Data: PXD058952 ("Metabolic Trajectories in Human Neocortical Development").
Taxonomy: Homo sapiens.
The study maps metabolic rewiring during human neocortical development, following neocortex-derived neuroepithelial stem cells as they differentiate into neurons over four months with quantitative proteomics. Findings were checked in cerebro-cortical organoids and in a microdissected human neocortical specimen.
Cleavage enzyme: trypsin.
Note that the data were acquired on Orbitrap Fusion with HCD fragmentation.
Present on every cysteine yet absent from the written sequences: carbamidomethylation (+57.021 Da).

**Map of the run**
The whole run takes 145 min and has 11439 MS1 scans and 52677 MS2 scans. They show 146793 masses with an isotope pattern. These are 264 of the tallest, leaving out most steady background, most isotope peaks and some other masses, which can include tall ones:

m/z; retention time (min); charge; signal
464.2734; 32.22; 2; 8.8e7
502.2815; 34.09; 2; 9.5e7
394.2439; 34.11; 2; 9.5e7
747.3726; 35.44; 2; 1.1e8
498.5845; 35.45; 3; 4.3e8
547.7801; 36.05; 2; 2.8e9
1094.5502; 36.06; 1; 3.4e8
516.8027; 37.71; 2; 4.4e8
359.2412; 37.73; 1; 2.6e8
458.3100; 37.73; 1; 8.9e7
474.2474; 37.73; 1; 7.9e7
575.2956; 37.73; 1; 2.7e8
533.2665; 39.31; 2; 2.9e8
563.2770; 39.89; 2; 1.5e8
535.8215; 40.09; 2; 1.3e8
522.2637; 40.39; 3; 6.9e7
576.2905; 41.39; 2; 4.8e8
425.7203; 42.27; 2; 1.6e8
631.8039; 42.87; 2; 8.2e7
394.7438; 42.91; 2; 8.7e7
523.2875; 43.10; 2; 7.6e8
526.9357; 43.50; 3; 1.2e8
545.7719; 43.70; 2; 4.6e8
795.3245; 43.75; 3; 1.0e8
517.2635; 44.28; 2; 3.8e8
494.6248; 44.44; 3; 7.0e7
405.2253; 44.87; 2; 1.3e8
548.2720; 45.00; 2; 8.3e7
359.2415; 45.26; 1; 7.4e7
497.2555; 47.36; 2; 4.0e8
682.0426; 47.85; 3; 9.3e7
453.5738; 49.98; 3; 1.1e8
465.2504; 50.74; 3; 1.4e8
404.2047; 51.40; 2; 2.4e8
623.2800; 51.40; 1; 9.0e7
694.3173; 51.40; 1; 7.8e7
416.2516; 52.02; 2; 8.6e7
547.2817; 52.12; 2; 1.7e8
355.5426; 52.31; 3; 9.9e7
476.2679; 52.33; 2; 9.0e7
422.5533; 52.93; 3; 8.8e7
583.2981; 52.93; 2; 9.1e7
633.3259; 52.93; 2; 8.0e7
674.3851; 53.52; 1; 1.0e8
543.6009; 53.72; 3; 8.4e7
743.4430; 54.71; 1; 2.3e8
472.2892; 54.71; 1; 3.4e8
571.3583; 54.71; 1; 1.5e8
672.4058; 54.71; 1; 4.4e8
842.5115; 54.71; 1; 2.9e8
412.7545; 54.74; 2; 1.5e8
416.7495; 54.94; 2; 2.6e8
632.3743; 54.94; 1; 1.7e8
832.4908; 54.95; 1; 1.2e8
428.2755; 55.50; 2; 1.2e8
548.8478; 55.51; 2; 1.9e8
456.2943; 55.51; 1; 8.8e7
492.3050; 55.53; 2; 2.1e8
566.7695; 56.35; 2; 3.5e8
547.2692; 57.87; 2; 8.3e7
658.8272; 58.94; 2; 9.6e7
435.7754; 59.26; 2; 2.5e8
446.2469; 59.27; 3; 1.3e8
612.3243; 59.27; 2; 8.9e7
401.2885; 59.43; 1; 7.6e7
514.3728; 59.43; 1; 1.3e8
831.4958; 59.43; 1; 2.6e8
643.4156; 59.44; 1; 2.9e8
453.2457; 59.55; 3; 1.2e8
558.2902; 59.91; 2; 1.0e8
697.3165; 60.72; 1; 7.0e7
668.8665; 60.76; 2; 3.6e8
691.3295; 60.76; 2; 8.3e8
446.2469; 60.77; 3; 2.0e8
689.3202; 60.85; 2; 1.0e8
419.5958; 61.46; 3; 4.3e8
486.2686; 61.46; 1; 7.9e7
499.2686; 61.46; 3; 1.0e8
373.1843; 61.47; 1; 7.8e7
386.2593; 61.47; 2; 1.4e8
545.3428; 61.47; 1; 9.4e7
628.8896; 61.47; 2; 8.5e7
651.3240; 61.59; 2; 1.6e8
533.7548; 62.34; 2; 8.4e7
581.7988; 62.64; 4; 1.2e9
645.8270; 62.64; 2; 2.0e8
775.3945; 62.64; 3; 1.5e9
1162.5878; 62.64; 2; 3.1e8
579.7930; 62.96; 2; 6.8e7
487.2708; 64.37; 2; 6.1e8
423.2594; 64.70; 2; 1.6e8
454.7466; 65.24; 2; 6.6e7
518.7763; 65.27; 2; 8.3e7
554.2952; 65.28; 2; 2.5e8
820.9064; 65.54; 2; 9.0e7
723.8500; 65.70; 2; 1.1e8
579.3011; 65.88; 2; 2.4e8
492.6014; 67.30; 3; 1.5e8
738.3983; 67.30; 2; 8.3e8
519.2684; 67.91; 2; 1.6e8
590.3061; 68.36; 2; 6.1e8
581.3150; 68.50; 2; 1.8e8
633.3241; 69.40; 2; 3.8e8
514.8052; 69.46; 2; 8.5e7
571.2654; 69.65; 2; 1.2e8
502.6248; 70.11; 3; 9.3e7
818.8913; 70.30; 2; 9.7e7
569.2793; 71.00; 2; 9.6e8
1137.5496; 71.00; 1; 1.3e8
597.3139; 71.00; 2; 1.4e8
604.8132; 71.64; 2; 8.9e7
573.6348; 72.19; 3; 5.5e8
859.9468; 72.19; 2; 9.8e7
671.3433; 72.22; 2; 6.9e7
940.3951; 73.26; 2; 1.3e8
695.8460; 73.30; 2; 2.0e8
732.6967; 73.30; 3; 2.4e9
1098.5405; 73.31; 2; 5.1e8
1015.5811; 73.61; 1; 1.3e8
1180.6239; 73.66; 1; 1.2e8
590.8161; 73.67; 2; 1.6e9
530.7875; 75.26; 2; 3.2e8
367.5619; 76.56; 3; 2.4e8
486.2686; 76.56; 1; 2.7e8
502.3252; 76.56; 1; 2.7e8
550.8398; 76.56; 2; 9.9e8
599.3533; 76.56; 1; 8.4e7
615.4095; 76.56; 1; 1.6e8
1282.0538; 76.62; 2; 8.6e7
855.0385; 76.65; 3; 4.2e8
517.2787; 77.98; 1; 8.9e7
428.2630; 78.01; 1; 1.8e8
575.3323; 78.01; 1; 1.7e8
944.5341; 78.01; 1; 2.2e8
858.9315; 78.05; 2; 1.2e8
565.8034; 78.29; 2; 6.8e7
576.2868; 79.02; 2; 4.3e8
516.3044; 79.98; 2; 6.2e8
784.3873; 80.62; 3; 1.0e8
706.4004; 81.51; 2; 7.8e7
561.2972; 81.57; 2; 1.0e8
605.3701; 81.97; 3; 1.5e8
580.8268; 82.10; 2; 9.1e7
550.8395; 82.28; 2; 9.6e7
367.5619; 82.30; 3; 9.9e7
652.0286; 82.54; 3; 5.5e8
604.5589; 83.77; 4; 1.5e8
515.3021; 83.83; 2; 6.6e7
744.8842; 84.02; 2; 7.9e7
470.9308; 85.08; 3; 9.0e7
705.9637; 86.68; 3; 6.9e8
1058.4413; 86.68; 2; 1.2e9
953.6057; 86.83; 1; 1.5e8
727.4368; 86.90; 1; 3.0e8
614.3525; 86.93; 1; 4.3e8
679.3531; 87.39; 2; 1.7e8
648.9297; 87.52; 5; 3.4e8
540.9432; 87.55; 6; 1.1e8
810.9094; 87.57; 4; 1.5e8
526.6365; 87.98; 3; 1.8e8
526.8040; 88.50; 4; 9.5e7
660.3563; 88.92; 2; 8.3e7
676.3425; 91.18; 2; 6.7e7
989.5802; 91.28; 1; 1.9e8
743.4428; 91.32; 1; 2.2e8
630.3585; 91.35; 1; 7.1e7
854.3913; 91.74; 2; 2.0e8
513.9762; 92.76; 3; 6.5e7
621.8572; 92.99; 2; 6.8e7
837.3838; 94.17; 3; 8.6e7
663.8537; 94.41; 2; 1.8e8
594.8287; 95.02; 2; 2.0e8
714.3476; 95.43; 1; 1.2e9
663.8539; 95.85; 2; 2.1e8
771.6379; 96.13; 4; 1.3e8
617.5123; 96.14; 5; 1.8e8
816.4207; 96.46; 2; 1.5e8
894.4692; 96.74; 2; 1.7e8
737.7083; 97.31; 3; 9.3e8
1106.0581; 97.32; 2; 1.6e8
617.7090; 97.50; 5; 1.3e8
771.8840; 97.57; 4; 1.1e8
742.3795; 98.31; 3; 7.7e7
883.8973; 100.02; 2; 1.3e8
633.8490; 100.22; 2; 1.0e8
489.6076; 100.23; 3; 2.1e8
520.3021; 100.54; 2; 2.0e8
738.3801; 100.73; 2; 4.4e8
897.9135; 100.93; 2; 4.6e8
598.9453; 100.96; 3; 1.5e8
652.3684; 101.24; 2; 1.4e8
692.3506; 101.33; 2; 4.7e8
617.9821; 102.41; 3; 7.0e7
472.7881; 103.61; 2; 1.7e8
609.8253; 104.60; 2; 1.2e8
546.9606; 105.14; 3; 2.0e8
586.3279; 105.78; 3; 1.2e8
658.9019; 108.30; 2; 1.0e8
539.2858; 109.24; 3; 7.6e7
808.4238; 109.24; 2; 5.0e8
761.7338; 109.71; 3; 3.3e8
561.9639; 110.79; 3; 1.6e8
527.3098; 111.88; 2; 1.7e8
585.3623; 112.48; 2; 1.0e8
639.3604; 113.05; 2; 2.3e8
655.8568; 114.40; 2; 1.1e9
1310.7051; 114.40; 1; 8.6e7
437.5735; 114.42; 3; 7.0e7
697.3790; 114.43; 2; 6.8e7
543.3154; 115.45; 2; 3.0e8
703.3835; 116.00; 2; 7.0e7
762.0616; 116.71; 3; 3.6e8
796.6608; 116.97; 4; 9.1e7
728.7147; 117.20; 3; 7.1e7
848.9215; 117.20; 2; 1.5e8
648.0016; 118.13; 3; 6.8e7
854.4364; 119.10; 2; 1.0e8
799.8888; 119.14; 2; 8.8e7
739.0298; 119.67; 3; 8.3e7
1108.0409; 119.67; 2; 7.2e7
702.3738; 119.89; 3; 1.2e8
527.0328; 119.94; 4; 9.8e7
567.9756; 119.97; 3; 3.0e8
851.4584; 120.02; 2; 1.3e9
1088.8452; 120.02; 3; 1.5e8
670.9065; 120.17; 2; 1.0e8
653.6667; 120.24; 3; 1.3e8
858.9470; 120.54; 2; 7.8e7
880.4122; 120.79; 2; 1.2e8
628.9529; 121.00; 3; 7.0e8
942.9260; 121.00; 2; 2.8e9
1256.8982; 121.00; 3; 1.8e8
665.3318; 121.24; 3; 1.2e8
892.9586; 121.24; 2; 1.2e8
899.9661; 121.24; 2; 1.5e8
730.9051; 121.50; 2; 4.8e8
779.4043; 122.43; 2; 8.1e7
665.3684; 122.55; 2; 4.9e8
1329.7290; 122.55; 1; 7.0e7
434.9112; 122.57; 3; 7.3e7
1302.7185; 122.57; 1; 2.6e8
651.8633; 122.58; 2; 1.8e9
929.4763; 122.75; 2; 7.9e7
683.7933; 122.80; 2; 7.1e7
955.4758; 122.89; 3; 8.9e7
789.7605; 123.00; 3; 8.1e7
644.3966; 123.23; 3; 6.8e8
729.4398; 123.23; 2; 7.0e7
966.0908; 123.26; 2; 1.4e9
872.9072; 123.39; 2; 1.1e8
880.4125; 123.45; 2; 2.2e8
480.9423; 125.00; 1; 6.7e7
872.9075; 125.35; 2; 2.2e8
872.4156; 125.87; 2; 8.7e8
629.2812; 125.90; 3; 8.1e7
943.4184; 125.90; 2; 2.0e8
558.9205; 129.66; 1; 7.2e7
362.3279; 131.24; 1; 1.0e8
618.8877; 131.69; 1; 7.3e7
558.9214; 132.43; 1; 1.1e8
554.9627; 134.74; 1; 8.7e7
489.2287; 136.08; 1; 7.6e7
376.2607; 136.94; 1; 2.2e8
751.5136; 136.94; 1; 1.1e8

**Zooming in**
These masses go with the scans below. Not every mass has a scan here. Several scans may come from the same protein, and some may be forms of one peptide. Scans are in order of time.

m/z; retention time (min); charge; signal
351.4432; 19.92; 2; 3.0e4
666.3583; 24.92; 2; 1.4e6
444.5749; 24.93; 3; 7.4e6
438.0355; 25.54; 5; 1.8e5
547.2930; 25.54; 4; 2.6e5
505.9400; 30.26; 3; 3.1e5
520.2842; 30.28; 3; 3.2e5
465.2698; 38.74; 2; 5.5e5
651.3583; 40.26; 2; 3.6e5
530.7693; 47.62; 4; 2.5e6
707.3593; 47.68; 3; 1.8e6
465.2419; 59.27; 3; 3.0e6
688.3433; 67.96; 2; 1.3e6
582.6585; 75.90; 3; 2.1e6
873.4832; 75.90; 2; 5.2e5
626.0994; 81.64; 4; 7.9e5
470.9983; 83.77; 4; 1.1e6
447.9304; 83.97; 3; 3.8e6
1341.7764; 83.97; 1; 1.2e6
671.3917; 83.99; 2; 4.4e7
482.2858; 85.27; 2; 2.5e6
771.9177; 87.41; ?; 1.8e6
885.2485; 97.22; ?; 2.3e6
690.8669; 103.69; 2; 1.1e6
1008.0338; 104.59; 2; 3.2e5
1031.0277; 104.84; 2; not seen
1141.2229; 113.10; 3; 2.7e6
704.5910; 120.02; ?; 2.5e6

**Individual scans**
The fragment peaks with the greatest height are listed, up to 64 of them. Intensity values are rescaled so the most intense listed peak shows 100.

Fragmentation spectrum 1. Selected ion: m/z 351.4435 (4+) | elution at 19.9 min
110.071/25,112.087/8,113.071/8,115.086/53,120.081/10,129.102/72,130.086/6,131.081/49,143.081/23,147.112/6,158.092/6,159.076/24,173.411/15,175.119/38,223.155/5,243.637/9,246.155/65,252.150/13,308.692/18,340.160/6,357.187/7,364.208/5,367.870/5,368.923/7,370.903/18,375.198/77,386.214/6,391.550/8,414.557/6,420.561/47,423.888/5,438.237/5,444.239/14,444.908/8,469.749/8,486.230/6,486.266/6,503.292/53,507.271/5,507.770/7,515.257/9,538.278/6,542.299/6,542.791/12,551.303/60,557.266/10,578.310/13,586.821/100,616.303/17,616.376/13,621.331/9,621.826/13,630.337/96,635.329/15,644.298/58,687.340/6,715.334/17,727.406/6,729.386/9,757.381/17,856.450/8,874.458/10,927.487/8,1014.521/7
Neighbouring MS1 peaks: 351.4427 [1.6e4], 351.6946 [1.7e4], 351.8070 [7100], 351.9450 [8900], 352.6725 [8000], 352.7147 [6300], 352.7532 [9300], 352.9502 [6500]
Best hit: AASAAREELKEAR isolated at M+1
Match confidence: very strong, 99%
Source protein: Lamin-B2 (LMNB2, Q03252)
Matched peaks: 112.09: imm. R-NH3 | 115.09: a2 | 131.08: internal-AS-CO | 143.08: b2 | 158.09: y1-NH3 | 159.08: internal-AS | 175.12: y1 | 243.64: y4-NH3^2 | 246.16: y2 | 252.15: y4^2 | 308.69: y5^2 | 357.19: y3-H2O | 364.21: y6-H2O^2 | 367.87: y9^3 | 375.20: y3 | 386.21: internal-SAAR | 391.55: y10^3 | 420.56: y11^3 | 444.24: y12^3 | 486.23: internal-AREE | 486.27: y4-NH3 | 503.29: y4 | 507.27: y8-NH3^2 | 507.77: y8-NH3^2 13C | 542.30: y9-H2O^2 | 542.79: y9-NH3^2 | 551.30: y9^2 | 578.31: y10-NH3^2 | 586.82: y10^2 | 616.38: y5 | 621.33: y11-H2O^2 | 621.83: y11-NH3^2 | 630.34: y11^2 | 727.41: y6-H2O | 856.45: y7-H2O | 874.46: y7

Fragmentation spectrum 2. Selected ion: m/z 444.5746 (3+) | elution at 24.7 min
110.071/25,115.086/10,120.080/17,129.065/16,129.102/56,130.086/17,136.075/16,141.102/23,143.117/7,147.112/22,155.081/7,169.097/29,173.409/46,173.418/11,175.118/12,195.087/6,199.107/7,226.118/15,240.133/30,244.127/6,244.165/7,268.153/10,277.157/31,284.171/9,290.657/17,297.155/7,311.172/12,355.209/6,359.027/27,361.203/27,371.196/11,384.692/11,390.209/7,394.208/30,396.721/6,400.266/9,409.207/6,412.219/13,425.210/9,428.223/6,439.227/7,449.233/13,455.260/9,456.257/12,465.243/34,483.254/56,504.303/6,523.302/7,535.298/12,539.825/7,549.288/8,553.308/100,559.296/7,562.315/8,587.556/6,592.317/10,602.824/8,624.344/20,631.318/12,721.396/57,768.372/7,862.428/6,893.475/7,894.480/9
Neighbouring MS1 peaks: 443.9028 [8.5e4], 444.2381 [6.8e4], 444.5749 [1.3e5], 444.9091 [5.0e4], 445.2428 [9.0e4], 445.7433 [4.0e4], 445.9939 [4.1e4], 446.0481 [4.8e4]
Best hit: GAPAAATAPAPTAHK
Match confidence: very strong, 99%
Source protein: Histone H1.10 (H1-10, Q92522)
Matched peaks: 110.07: imm. H | 129.07: b2 | 129.10: y1-H2O | 130.09: y1-NH3 | 147.11: y1 | 226.12: b3 | 240.13: internal-APA | 244.13: internal-AAT | 268.15: y5-H2O^2 | 277.16: y5^2 | 284.17: y2 | 297.16: b4 | 311.17: internal-APAA | 355.21: y3 | 361.20: y7^2 | 396.72: y8^2 | 412.22: internal-PAAAT | 439.23: b6 | 456.26: y4 | 483.25: internal-PAAATA | 535.30: y5-H2O | 553.31: y5 | 624.34: y6 | 721.40: y7 | 893.48: y9

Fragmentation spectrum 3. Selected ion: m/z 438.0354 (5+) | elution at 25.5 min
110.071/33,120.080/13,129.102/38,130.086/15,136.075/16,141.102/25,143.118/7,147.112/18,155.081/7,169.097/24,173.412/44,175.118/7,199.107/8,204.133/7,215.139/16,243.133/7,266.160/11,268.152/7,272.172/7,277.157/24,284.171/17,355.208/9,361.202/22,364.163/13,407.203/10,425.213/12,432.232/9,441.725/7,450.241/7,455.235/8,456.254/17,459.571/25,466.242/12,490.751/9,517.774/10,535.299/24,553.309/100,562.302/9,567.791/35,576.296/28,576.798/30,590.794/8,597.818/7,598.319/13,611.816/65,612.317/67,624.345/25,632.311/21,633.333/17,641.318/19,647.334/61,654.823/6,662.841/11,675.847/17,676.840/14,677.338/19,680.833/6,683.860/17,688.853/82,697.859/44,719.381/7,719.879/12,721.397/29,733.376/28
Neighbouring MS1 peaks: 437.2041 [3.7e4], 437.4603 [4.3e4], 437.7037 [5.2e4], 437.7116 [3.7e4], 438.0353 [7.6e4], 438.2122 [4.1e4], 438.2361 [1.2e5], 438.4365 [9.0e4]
Relative to scan 2, this peptide measures about 854.44 Da heavier. The peaks in common include that scan's y2, y3, y4, y5, y5^2, y6, y7 and y7^2.
Best hit: LEGGGERRGAPAAATAPAPTAHK
Match confidence: very strong, 99%
Source protein: Histone H1.10 (H1-10, Q92522)
Matched peaks: 110.07: imm. H | 129.10: y1-H2O | 130.09: y1-NH3 | 141.10: internal-AP-CO | 147.11: y1 | 169.10: internal-AP | 199.11: internal-PT | 215.14: a2 | 243.13: b2 | 266.16: y2-H2O | 268.15: y5-H2O^2 | 277.16: y5^2 | 284.17: y2 | 355.21: y3 | 361.20: y7^2 | 407.20: internal-PTAH | 456.25: y4 | 535.30: y5-H2O | 553.31: y5 | 576.30: b12^2 | 576.80: b12^2 13C | 611.82: b13^2 | 612.32: b13^2 13C | 624.35: y6 | 647.33: b14^2 | 688.85: b15-H2O^2 | 697.86: b15^2 | 721.40: y7 | 733.38: b16^2

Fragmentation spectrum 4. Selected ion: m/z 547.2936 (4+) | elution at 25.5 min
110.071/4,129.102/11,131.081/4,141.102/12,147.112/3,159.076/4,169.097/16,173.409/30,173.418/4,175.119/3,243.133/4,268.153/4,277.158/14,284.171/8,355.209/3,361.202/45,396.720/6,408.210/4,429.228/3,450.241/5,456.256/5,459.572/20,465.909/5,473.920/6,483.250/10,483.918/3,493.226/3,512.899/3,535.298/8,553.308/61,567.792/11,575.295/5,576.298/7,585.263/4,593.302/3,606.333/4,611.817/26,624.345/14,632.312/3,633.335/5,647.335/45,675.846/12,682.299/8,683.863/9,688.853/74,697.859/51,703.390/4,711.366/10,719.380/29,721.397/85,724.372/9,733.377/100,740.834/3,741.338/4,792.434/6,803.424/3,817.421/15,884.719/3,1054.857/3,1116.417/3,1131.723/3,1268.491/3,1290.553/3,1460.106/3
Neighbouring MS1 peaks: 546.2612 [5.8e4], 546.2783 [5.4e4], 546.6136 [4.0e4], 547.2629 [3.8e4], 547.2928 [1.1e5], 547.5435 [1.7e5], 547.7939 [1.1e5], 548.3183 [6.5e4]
The same neutral mass as scan 3, at another charge and at about the same time. Shared peaks include that scan's y2, y3, y4, y5, y5^2, y6, y7 and y7^2.
Best hit: LEGGGERRGAPAAATAPAPTAHK
Match confidence: very strong, 99%
Source protein: Histone H1.10 (H1-10, Q92522)
Matched peaks: 110.07: imm. H | 129.10: y1-H2O | 141.10: internal-AP-CO | 147.11: y1 | 169.10: internal-AP | 243.13: b2 | 268.15: y5-H2O^2 | 277.16: y5^2 | 284.17: y2 | 355.21: y3 | 361.20: y7^2 | 396.72: y8^2 | 408.21: b13^3 | 456.26: y4 | 483.25: b10-H2O^2 | 535.30: y5-H2O | 553.31: y5 | 575.30: internal-PAPTAH | 576.30: b12^2 | 606.33: y6-H2O | 611.82: b13^2 | 624.35: y6 | 647.34: b14^2 | 688.85: b15-H2O^2 | 697.86: b15^2 | 703.39: y7-H2O | 721.40: y7 | 724.37: b16-H2O^2 | 733.38: b16^2 | 792.43: y8 | 817.42: b18^2

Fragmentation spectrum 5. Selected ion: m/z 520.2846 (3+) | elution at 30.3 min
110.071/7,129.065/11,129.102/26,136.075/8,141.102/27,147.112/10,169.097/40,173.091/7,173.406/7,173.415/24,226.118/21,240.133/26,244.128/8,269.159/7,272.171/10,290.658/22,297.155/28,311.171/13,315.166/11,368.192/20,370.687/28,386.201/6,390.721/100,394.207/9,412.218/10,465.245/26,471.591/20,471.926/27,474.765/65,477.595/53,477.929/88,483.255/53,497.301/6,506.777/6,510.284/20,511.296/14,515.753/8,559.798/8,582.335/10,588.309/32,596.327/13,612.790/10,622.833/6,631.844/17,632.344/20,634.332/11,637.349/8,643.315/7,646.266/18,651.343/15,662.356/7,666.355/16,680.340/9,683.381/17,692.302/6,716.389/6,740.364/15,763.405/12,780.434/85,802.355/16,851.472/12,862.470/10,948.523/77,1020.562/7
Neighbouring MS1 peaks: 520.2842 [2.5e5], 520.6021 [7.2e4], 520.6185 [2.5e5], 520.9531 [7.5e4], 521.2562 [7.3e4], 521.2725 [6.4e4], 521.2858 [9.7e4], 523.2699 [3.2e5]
Relative to scan 2, this peptide measures about 227.13 Da heavier. The peaks in common include that scan's b2, b3, b4 and y1. Moved by the same mass, divided by the ion's charge: that scan's y2 to 511.30 (y4 here), y3 to 582.34 (y5 here), y4 to 683.38 (y6 here), y5 to 780.43 (y7 here), y5^2 to 390.72 (y7^2 here).
Best hit: GAPAAATAPAPTAHK(+27.99)AK
Match confidence: strong, 85%
Source protein: Histone H1.10 (H1-10, Q92522)
Matched peaks: 110.07: imm. H | 129.07: b2 | 129.10: y1-H2O | 141.10: internal-AP-CO | 147.11: y1 | 169.10: internal-AP | 173.09: internal-AT | 226.12: b3 | 240.13: internal-APA | 244.13: internal-AAT | 269.16: a4 | 297.16: b4 | 311.17: internal-APAA | 315.17: internal-AAAT | 368.19: b5 | 390.72: y7^2 | 412.22: internal-PAAAT | 474.77: y9^2 | 477.60: y15^3 | 477.93: y15^3 13C | 483.26: internal-PAAATA | 510.28: y10^2 | 511.30: y4 | 582.34: y5 | 596.33: y12^2 | 622.83: y13-H2O^2 | 631.84: y13^2 | 632.34: y13^2 13C | 634.33: internal-PTAHK(+27.99)A | 666.36: y6-NH3 | 683.38: y6 | 763.41: y7-NH3 | 780.43: y7 | 851.47: y8 | 948.52: y9

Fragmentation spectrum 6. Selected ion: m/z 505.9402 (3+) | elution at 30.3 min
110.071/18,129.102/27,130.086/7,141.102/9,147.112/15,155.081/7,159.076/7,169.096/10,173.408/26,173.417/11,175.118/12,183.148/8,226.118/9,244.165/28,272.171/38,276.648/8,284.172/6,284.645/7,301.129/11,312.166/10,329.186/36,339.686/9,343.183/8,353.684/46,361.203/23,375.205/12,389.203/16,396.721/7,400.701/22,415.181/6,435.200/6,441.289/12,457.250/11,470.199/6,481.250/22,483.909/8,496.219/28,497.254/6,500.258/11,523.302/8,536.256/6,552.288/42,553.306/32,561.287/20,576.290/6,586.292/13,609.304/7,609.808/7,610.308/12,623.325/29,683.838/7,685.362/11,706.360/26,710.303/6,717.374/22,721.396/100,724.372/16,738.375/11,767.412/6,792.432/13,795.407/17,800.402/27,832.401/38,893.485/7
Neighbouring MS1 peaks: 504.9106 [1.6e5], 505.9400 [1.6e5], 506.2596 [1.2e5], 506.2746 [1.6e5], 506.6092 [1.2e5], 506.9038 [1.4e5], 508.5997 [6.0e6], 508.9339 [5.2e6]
Best hit: (+27.99)-RGAPAAATAPAPTAHK
Match confidence: very weak, 25%
Source protein: Histone H1.10 (H1-10, Q92522), if the peptide is right
Matched peaks: 110.07: imm. H | 129.10: y1-H2O | 130.09: y1-NH3 | 141.10: internal-AP-CO | 147.11: y1 | 169.10: internal-AP | 226.12: internal-GAP | 276.65: b6^2 | 284.17: y2 | 312.17: b7^2 | 353.68: b8-H2O^2 | 361.20: y7^2 | 389.20: b9-H2O^2 | 396.72: y8^2 | 481.25: b5 | 500.26: precursor-NH3^3 | 552.29: b6 | 553.31: y5 | 623.33: b7 | 706.36: b8-H2O | 721.40: y7 | 724.37: b8 | 767.41: a9 | 792.43: y8 | 795.41: b9 | 893.49: y9

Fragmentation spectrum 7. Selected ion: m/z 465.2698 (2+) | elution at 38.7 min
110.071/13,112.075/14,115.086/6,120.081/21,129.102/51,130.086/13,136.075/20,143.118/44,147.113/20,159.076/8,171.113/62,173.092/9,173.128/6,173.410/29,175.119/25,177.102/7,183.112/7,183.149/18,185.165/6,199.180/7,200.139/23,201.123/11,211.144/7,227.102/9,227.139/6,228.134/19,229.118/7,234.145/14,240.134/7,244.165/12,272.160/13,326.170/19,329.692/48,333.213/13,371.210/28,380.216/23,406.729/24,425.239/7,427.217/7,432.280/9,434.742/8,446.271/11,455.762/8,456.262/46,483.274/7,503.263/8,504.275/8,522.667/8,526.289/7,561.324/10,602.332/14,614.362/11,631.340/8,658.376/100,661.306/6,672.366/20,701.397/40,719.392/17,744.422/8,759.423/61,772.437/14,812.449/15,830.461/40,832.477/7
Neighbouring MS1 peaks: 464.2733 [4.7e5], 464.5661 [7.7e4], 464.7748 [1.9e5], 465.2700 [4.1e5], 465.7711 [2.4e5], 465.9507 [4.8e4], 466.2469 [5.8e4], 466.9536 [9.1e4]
Best hit: VATPEVVSK
Match confidence: very strong, 99%
Source protein: Paired box protein Pax-6 (PAX6, P26367)
Matched peaks: 129.10: y1-H2O | 130.09: y1-NH3 | 143.12: a2 | 147.11: y1 | 171.11: b2 | 173.09: internal-AT | 201.12: internal-EV-CO | 227.10: internal-PE | 229.12: internal-EV | 234.15: y2 | 244.17: a3 | 272.16: b3 | 326.17: internal-PEV | 329.69: y6^2 | 333.21: y3 | 371.21: y7-H2O^2 | 380.22: y7^2 | 406.73: y8-H2O^2 | 425.24: internal-PEVV | 427.22: internal-TPEV | 432.28: y4 | 456.26: precursor-H2O^2 | 561.32: y5 | 658.38: y6 | 759.42: y7 | 812.45: y8-H2O | 830.46: y8

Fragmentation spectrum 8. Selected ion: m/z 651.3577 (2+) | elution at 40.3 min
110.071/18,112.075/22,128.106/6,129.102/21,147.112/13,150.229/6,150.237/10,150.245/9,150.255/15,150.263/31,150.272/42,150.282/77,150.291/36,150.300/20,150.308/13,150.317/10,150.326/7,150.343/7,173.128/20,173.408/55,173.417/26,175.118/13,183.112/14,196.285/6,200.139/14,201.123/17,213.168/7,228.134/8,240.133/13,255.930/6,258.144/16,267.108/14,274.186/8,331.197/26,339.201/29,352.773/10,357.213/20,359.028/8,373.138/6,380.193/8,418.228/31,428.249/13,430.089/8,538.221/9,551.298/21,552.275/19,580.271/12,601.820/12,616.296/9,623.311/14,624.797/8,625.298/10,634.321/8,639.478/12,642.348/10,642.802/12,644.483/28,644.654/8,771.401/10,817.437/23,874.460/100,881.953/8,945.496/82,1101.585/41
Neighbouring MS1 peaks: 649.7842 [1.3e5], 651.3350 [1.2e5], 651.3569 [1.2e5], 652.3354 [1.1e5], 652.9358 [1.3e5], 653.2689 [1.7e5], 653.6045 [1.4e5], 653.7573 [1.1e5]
Best hit: VTK(+27.99)AGGSAALSPSK
Match confidence: strong, 90%
Source protein: Histone H1.10 (H1-10, Q92522)
Matched peaks: 129.10: y1-H2O | 147.11: y1 | 173.13: a2 | 183.11: b2-H2O | 201.12: b2 | 331.20: y3 | 339.20: b3-H2O | 357.21: b3 | 418.23: y4 | 428.25: b4 | 551.30: y12^2 | 601.82: y13^2 | 642.35: precursor-H2O^2 | 771.40: b9 | 817.44: y9 | 874.46: y10 | 945.50: y11 | 1101.59: y12

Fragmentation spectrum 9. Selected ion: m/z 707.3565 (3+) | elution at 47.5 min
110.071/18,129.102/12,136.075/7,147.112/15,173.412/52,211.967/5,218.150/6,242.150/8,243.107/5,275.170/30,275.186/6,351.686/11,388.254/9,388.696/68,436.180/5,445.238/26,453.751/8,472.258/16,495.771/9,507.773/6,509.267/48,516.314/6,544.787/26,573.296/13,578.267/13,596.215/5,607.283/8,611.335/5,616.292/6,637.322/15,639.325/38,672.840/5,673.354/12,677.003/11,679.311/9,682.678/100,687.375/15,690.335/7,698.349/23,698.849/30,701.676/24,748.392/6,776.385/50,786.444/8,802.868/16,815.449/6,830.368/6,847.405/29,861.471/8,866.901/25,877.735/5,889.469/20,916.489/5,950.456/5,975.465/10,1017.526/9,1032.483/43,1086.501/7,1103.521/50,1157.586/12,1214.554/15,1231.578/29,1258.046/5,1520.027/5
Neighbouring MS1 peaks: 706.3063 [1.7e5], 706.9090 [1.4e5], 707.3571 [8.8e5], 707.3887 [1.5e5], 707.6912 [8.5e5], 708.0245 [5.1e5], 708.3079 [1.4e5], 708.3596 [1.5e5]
Best hit: M(+15.99)REIVLTQTGQCGNQIGAK
Match confidence: very strong, 99%
Source protein: Tubulin beta 8B (TUBB8B, A6NNZ2)
Matched peaks: 129.10: y1-H2O | 147.11: y1 | 218.15: y2 | 242.15: internal-IGA | 275.17: y3 | 388.25: y4 | 516.31: y5 | 544.79: b9^2 | 573.30: b10^2 | 637.32: b11^2 | 687.38: y7 | 701.68: precursor-NH3^3 | 802.87: b14^2 | 830.37: y8-NH3 | 847.41: y8 | 866.90: b15^2 | 975.47: y9 | 1032.48: y10

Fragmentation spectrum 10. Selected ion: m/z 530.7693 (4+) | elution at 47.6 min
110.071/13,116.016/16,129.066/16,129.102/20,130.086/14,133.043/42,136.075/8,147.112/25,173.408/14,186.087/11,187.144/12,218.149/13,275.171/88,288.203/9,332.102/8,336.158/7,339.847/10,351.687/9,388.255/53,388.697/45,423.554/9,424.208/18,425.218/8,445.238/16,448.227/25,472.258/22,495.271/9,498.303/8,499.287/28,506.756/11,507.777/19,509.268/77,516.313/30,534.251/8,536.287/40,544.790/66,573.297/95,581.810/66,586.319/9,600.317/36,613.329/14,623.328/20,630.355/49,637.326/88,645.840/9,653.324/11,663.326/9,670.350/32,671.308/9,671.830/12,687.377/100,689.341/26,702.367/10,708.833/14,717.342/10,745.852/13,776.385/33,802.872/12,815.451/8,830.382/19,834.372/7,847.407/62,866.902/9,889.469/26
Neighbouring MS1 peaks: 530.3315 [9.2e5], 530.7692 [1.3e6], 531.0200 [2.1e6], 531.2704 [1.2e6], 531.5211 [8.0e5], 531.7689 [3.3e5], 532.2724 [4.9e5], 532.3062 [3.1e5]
Same neutral mass as scan 9, at another charge and at about the same time. Shared peaks include that scan's b15^2, y1, y2, y3, y4, y5, y7 and y8.
Best hit: M(+15.99)REIVLTQTGQCGNQIGAK
Match confidence: very strong, 99%
Source protein: Tubulin beta 8B (TUBB8B, A6NNZ2)
Matched peaks: 129.07: internal-GA | 129.10: y1-H2O | 130.09: y1-NH3 | 133.04: imm. C(cam) | 147.11: y1 | 186.09: internal-GQ | 218.15: y2 | 275.17: y3 | 332.10: internal-CGN | 388.26: y4 | 424.21: y8^2 | 498.30: internal-REIV | 499.29: y5-NH3 | 516.31: y5 | 544.79: b9^2 | 573.30: b10^2 | 613.33: y6-NH3 | 630.36: y6 | 637.33: b11^2 | 670.35: y7-NH3 | 687.38: y7 | 708.83: b12-NH3^2 | 717.34: b12^2 | 745.85: b13^2 | 802.87: b14^2 | 830.38: y8-NH3 | 847.41: y8 | 866.90: b15^2

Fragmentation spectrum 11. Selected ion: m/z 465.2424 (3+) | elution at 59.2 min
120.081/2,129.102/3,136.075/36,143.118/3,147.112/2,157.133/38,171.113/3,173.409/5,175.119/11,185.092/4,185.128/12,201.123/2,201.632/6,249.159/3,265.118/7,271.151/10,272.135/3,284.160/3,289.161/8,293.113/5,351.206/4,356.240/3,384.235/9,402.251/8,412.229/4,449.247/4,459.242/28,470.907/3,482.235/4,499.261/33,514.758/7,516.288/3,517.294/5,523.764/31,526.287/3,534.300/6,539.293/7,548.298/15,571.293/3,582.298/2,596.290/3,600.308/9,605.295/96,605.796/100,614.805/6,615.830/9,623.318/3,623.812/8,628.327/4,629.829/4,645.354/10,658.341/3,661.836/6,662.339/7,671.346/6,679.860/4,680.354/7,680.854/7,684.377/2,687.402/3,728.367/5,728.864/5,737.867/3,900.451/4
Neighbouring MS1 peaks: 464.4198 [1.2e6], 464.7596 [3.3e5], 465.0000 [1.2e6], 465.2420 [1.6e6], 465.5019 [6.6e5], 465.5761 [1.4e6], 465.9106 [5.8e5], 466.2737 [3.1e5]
Best hit: ALYESELADARR
Match confidence: very strong, 99%
Source protein: Lamin-B2 (LMNB2, Q03252)
Matched peaks: 136.08: imm. Y | 157.13: a2 | 175.12: y1 | 185.13: b2 | 201.63: y3^2 | 265.12: internal-YE-CO | 293.11: internal-YE | 351.21: y6^2 | 459.24: y8^2 | 514.76: y9-H2O^2 | 523.76: y9^2 | 571.29: y5-NH3 | 596.29: y10-H2O^2 | 605.30: y10^2 | 605.80: y10^2 13C | 661.84: y11^2 | 662.34: y11^2 13C | 684.38: y6-NH3 | 900.45: y8-NH3

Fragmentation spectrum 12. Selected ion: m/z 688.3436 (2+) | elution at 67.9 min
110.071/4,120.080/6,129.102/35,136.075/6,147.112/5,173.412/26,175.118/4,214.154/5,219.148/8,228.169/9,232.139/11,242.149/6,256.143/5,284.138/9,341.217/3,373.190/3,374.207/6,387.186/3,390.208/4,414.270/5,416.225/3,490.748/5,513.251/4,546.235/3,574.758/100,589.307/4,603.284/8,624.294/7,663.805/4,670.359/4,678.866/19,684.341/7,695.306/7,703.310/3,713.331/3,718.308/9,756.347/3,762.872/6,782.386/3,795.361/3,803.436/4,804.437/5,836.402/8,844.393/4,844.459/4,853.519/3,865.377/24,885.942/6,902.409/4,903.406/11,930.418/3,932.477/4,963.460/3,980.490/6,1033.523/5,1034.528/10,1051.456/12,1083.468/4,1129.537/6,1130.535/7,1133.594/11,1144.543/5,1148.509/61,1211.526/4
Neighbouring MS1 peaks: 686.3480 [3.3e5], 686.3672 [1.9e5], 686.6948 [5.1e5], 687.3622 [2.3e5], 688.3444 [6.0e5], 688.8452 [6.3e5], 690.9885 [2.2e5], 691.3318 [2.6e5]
Best hit: KVPWFDQQN(+0.98)GR
Match confidence: moderate, 80%
Close rivals: KVPWFDQ(+0.98)QNGR (very weak, 10%); KVPWFDQQ(+0.98)NGR (very weak, 10%)
Too few site-determining ions to place the modification firmly.
Source protein: Histone H1.10 (H1-10, Q92522)
Matched peaks (best match): 120.08: imm. F | 175.12: y1 | 228.17: b2 | 232.14: y2 | 256.14: internal-PW-CO | 284.14: internal-PW | 546.24: internal-PWFD | 574.76: y9^2 | 603.28: y5 | 624.29: y10^2 | 718.31: y6 | 865.38: y7 | 1051.46: y8 | 1144.54: b9 | 1148.51: y9

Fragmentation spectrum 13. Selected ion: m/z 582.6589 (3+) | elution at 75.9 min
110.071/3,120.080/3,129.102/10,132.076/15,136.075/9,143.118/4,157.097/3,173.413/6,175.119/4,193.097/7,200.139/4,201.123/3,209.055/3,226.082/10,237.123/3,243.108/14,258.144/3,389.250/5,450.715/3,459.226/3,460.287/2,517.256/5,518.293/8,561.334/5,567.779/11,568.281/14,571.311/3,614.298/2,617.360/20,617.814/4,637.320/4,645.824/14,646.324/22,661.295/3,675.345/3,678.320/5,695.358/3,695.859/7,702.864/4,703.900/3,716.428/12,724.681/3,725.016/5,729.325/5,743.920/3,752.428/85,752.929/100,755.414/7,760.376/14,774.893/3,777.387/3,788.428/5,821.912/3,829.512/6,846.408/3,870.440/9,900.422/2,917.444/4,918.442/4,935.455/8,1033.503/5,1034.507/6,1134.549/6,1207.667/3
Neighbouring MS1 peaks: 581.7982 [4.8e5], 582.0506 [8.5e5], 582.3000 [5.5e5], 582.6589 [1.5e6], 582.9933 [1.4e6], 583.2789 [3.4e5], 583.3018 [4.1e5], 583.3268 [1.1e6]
Best hit: NQPGK(+14.02)YSQLVVETIR
Match confidence: strong, 85%
Source protein: Histone H1.10 (H1-10, Q92522)
Matched peaks: 136.08: imm. Y | 175.12: y1 | 226.08: b2-NH3 | 243.11: b2 | 389.25: y3 | 450.72: b8-NH3^2 | 459.23: b8^2 | 518.29: y4 | 617.36: y5 | 675.35: internal-PGK(+14.02)YSQ | 703.90: y12^2 | 716.43: y6 | 743.92: y13-NH3^2 | 752.43: y13^2 | 752.93: y13^2 13C | 829.51: y7 | 900.42: b8-NH3 | 917.44: b8 | 918.44: b8 13C | 1207.67: y10

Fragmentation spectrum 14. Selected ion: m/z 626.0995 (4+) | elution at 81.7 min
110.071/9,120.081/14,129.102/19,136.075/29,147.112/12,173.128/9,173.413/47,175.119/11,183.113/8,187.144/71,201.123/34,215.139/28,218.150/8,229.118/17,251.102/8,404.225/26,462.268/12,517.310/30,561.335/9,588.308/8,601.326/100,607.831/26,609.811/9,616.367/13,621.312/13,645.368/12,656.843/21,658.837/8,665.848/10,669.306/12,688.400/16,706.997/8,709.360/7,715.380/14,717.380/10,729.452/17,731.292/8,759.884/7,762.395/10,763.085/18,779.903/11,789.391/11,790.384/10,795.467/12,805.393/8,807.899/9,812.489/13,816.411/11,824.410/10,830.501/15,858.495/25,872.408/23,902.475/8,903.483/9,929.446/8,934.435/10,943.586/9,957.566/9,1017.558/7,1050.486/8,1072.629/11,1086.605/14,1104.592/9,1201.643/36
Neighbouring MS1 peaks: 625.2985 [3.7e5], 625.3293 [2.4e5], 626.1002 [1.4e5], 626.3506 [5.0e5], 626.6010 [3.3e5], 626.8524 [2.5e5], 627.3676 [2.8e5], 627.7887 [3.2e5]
Best hit: TLTGK(+14.02)TITLEVEPSDTIENVKAK
Match confidence: strong, 85%
Source protein: Ubiquitin-ribosomal protein eL40 fusion protein (UBA52, P62987) (or a close relative)
Matched peaks: 129.10: y1-H2O | 147.11: y1 | 187.14: a2 | 201.12: y2-NH3 | 215.14: b2 | 218.15: y2 | 229.12: internal-EV | 601.33: y11^2 | 616.37: b6 | 656.84: y12-H2O^2 | 665.85: y12^2 | 688.40: y6 | 715.38: y13^2 | 729.45: b7 | 763.09: y21^3 | 779.90: y14^2 | 812.49: b8-H2O | 830.50: b8 | 943.59: b9 | 1017.56: y9 | 1072.63: b10 | 1104.59: y10 | 1201.64: y11

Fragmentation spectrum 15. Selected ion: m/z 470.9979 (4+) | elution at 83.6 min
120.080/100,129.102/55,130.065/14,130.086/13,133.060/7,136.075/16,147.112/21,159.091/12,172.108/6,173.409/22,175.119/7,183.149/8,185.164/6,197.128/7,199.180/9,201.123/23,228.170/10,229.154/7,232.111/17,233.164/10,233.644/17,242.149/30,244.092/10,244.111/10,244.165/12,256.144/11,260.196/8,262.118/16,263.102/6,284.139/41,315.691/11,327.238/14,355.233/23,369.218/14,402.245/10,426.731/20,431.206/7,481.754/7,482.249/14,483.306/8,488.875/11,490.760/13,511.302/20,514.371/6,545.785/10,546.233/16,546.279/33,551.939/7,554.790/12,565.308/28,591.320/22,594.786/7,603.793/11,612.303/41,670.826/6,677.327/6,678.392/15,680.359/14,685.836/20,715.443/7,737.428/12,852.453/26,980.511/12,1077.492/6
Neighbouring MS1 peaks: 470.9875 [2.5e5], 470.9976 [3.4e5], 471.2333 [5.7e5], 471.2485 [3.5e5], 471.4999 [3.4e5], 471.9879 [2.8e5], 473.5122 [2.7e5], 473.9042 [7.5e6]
Best hit: KVPWFDQQN(+0.98)GRTYLK
Match confidence: very strong, 99%
Source protein: Histone H1.10 (H1-10, Q92522)
Matched peaks: 120.08: imm. F | 129.10: y1-H2O | 130.09: y1-NH3 | 136.08: imm. Y | 147.11: y1 | 159.09: imm. W | 197.13: internal-VP | 228.17: b2 | 244.09: internal-DQ | 256.14: internal-PW-CO | 260.20: y2 | 263.10: internal-FD | 284.14: internal-PW | 369.22: y6^2 | 426.73: y7^2 | 431.21: internal-PWF | 481.75: y8-H2O^2 | 482.25: y8-NH3^2 | 483.31: a4 | 490.76: y8^2 | 511.30: b4 | 545.79: y9-H2O^2 | 546.23: internal-PWFD | 546.28: y9-NH3^2 | 551.94: y13^3 | 554.79: y9^2 | 603.79: y10-NH3^2 | 612.30: y10^2 | 670.83: b11-NH3^2 | 677.33: y11-NH3^2 | 685.84: y11^2 | 737.43: y6 | 852.45: y7 | 980.51: y8

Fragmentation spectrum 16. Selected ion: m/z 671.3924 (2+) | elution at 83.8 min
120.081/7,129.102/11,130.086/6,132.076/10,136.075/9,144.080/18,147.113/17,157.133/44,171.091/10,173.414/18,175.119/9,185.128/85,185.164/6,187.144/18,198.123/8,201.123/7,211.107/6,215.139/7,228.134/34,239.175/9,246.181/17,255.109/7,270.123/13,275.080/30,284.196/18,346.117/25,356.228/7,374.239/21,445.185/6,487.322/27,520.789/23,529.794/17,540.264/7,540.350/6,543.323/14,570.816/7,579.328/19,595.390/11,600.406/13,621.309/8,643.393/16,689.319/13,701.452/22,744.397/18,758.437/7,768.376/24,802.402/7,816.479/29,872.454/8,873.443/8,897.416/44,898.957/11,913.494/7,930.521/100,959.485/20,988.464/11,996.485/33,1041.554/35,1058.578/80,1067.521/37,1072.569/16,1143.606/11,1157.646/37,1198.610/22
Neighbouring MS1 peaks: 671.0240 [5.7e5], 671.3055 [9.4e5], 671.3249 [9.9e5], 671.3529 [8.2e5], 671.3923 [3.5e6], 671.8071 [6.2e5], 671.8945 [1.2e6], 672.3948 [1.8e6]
Best hit: ALVQNDTLLQVK
Match confidence: very strong, 99%
Source protein: Histone H1.10 (H1-10, Q92522)
Matched peaks: 129.10: y1-H2O | 130.09: y1-NH3 | 147.11: y1 | 157.13: a2 | 185.13: b2 | 187.14: internal-TL-CO | 215.14: internal-TL | 228.13: internal-VQ | 246.18: y2 | 284.20: b3 | 356.23: y3-H2O | 374.24: y3 | 487.32: y4 | 520.79: y9-H2O^2 | 529.79: y9^2 | 570.82: y10-NH3^2 | 579.33: y10^2 | 600.41: y5 | 701.45: y6 | 816.48: y7 | 913.49: y8-NH3 | 930.52: y8 | 1041.55: y9-NH3 | 1058.58: y9 | 1157.65: y10

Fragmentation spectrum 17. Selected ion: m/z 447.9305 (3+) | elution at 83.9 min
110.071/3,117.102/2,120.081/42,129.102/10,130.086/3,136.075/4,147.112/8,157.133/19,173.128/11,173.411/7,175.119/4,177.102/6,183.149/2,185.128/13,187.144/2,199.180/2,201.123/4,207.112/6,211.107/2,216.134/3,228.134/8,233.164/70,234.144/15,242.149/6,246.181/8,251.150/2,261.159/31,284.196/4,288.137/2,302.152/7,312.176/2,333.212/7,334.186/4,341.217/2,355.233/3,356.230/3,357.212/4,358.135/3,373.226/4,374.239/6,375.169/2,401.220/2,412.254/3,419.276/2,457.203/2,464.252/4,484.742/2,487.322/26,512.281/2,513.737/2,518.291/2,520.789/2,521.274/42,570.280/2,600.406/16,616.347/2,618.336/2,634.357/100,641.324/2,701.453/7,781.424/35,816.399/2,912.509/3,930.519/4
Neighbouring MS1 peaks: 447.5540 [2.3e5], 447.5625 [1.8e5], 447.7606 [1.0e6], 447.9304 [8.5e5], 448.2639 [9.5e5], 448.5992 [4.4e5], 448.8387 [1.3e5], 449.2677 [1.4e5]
Same neutral mass as scan 16, in a different charge state and at about the same time. Recurring here: that scan's b3, y1, y2, y3, y4, y5, y6 and y8.
Best hit: ALVQNDTLLQVK
Match confidence: very strong, 99%
Source protein: Histone H1.10 (H1-10, Q92522)
Matched peaks: 129.10: y1-H2O | 130.09: y1-NH3 | 147.11: y1 | 157.13: a2 | 185.13: b2 | 246.18: y2 | 284.20: b3 | 341.22: internal-LVQ | 355.23: internal-LLQ | 356.23: y3-H2O | 357.21: y3-NH3 | 358.14: internal-QND | 374.24: y3 | 412.25: b4 | 457.20: internal-VQND | 487.32: y4 | 520.79: y9-H2O^2 | 600.41: y5 | 641.32: b6 | 701.45: y6 | 912.51: y8-H2O | 930.52: y8

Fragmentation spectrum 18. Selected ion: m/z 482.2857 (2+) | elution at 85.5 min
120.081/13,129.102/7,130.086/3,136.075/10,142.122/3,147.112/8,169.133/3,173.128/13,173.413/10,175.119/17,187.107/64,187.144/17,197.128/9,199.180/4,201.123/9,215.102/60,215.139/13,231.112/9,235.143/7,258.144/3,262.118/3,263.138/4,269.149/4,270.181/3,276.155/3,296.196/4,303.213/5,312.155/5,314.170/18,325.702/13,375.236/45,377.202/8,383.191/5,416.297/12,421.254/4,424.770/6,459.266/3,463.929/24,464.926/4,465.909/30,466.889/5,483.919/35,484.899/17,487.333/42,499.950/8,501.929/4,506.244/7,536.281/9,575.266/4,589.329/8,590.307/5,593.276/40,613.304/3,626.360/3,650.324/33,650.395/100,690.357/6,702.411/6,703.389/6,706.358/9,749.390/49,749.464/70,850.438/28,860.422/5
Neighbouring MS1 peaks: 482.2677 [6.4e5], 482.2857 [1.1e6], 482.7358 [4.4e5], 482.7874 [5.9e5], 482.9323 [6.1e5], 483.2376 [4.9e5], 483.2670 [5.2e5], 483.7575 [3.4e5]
Best hit: ELSFARIK
Match confidence: strong, 85%
Source protein: Pleckstrin homology-like domain family A member 3 (PHLDA3, Q9Y5J5)
Matched peaks: 120.08: imm. F | 129.10: y1-H2O | 130.09: y1-NH3 | 147.11: y1 | 215.14: a2 | 312.16: b3-H2O | 416.30: y3 | 487.33: y4

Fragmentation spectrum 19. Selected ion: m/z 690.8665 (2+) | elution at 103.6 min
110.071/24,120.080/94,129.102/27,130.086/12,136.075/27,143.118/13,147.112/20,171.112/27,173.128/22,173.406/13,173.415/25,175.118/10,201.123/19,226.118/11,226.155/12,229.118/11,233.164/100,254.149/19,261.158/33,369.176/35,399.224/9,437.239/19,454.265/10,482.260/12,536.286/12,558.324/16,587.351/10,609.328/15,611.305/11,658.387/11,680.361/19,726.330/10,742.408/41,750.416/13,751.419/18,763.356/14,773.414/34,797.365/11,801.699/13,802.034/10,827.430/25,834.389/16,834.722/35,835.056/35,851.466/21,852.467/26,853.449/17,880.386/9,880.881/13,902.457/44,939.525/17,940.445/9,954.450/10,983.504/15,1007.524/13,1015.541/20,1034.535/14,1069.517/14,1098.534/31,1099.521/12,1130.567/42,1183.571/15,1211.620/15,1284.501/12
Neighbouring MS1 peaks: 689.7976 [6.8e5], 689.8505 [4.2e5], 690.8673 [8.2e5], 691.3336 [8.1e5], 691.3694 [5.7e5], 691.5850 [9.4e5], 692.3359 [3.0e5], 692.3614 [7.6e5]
Best hit: VALDMTTLTIM(+15.99)R
Match confidence: strong, 90%
Source protein: 26S proteasome regulatory subunit 10B (PSMC6, P62333)
Matched peaks: 143.12: a2 | 171.11: b2 | 175.12: y1 | 399.22: b4 | 536.29: y4 | 750.42: y6 | 827.43: b8-H2O | 851.47: y7

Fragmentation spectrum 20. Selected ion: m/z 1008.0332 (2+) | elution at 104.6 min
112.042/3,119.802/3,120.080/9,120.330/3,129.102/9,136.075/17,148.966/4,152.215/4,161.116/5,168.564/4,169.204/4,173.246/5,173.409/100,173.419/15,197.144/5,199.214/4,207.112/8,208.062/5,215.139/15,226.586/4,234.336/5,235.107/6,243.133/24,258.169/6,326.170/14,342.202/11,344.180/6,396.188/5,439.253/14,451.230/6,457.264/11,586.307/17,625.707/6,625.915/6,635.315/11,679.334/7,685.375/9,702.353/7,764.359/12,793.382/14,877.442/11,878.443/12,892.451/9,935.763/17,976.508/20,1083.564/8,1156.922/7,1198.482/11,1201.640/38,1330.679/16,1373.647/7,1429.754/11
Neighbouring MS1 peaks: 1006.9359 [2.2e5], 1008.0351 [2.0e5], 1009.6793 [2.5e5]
Best hit: (+27.99)-TITLEVEPSDTIENVKAK
Match confidence: very weak, 35%
Source protein: Ubiquitin-ribosomal protein eL40 fusion protein (UBA52, P62987) (or a close relative), if the peptide is right
Matched peaks: 129.10: y1-H2O | 215.14: a2 | 243.13: b2 | 326.17: b3-H2O | 342.20: internal-LEV | 344.18: b3 | 439.25: b4-H2O | 457.26: b4 | 586.31: b5 | 685.38: b6 | 1201.64: y11 | 1330.68: y12 | 1429.75: y13

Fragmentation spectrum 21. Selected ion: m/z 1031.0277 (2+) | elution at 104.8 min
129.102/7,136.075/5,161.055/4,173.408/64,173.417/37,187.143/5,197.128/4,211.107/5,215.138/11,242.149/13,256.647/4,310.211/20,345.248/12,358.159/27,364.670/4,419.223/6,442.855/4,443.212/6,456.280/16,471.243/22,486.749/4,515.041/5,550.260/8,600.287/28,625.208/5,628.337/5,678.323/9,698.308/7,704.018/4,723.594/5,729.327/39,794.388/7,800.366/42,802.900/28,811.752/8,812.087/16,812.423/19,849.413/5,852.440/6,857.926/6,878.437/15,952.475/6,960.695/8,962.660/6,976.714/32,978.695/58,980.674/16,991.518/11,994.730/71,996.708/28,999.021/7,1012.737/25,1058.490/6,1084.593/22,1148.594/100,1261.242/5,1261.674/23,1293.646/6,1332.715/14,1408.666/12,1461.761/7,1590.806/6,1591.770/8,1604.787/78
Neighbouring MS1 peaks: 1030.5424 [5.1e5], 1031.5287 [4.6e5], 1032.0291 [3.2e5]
Best hit: (+42.01)-SVELEEALPVTTAEGM(+15.99)AKK
Match confidence: strong, 90%
Source protein: Histone H1.10 (H1-10, Q92522)
Matched peaks: 129.10: y1-H2O | 211.11: b2-H2O | 310.21: internal-LPV | 358.16: b3 | 443.21: internal-LEEA | 471.24: b4 | 600.29: b5 | 729.33: b6 | 800.37: b7 | 852.44: y16^2 | 952.48: y9 | 999.02: precursor-CH4SO^2 | 1084.59: y11-CH4SO | 1148.59: y11 | 1261.67: y12 | 1293.65: b12-H2O | 1332.72: y13 | 1461.76: y14 | 1590.81: y15
Probably co-isolated: LTLQPVDNSTISLQMGTNK/2 at m/z 1030.54, with 215.14: b2 | 419.22: y4 | 456.28: b4 | 550.26: y5 | 678.32: y6 | 878.44: y8 | 991.52: y9 | 1408.67: y13 | 1604.79: y15

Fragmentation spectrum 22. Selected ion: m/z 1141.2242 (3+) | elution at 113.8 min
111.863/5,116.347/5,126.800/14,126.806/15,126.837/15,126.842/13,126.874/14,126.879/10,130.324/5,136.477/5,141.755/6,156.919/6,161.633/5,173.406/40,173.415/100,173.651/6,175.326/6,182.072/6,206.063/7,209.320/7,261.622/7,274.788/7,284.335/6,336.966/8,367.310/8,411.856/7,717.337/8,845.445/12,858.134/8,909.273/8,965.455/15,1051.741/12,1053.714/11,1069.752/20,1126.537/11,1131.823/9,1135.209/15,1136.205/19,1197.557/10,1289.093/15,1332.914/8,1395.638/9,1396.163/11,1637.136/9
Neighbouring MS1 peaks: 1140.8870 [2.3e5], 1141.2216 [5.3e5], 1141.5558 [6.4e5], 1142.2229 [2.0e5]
Best hit: unassigned

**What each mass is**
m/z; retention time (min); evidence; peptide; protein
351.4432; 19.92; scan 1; AASAAREELKEAR isolated at M+1; LMNB2
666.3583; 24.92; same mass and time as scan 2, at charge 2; GAPAAATAPAPTAHK; H1-10
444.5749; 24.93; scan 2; GAPAAATAPAPTAHK; H1-10
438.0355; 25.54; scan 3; LEGGGERRGAPAAATAPAPTAHK; H1-10
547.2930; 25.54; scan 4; LEGGGERRGAPAAATAPAPTAHK; H1-10
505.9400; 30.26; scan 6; (+27.99)-RGAPAAATAPAPTAHK (only a guess); H1-10, if the peptide is right
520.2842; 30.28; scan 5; GAPAAATAPAPTAHK(+27.99)AK; H1-10
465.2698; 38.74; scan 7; VATPEVVSK; PAX6
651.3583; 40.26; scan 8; VTK(+27.99)AGGSAALSPSK; H1-10
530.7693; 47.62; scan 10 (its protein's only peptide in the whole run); M(+15.99)REIVLTQTGQCGNQIGAK; TUBB8B (rests on one peptide)
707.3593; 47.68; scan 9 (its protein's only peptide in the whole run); M(+15.99)REIVLTQTGQCGNQIGAK; TUBB8B (rests on one peptide)
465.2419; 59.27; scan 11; ALYESELADARR; LMNB2
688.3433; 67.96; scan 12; KVPWFDQQN(+0.98)GR (site uncertain); H1-10
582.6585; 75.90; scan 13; NQPGK(+14.02)YSQLVVETIR; H1-10
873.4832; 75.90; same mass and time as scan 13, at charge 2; NQPGK(+14.02)YSQLVVETIR; H1-10
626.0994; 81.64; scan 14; TLTGK(+14.02)TITLEVEPSDTIENVKAK; UBA52 (or a close relative)
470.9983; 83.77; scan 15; KVPWFDQQN(+0.98)GRTYLK; H1-10
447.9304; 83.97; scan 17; ALVQNDTLLQVK; H1-10
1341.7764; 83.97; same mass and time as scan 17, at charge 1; ALVQNDTLLQVK; H1-10
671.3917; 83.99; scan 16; ALVQNDTLLQVK; H1-10
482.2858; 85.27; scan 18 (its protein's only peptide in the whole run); ELSFARIK; PHLDA3 (rests on one peptide)
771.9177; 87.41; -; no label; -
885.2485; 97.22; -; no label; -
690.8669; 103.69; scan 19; VALDMTTLTIM(+15.99)R; PSMC6
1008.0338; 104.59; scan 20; (+27.99)-TITLEVEPSDTIENVKAK (only a guess); UBA52 (or a close relative), if the peptide is right
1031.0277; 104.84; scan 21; (+42.01)-SVELEEALPVTTAEGM(+15.99)AKK; H1-10
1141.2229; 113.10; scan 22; no label; -
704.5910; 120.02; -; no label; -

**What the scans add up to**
- Scans 1 and 11: 2 peptides of Lamin-B2 (LMNB2, Q03252). These scans cover residues 94-105 and 299-311 of its 620 residues.
- Scans 2, 3, 4, 5, 8, 12, 13, 15, 16, 17 and 21: 9 peptides of Histone H1.10 (H1-10, Q92522). These scans cover residues 2-34, 43-57, 76-90, 95-106 and 121-145 of its 213 residues. Scan 6 may belong here too.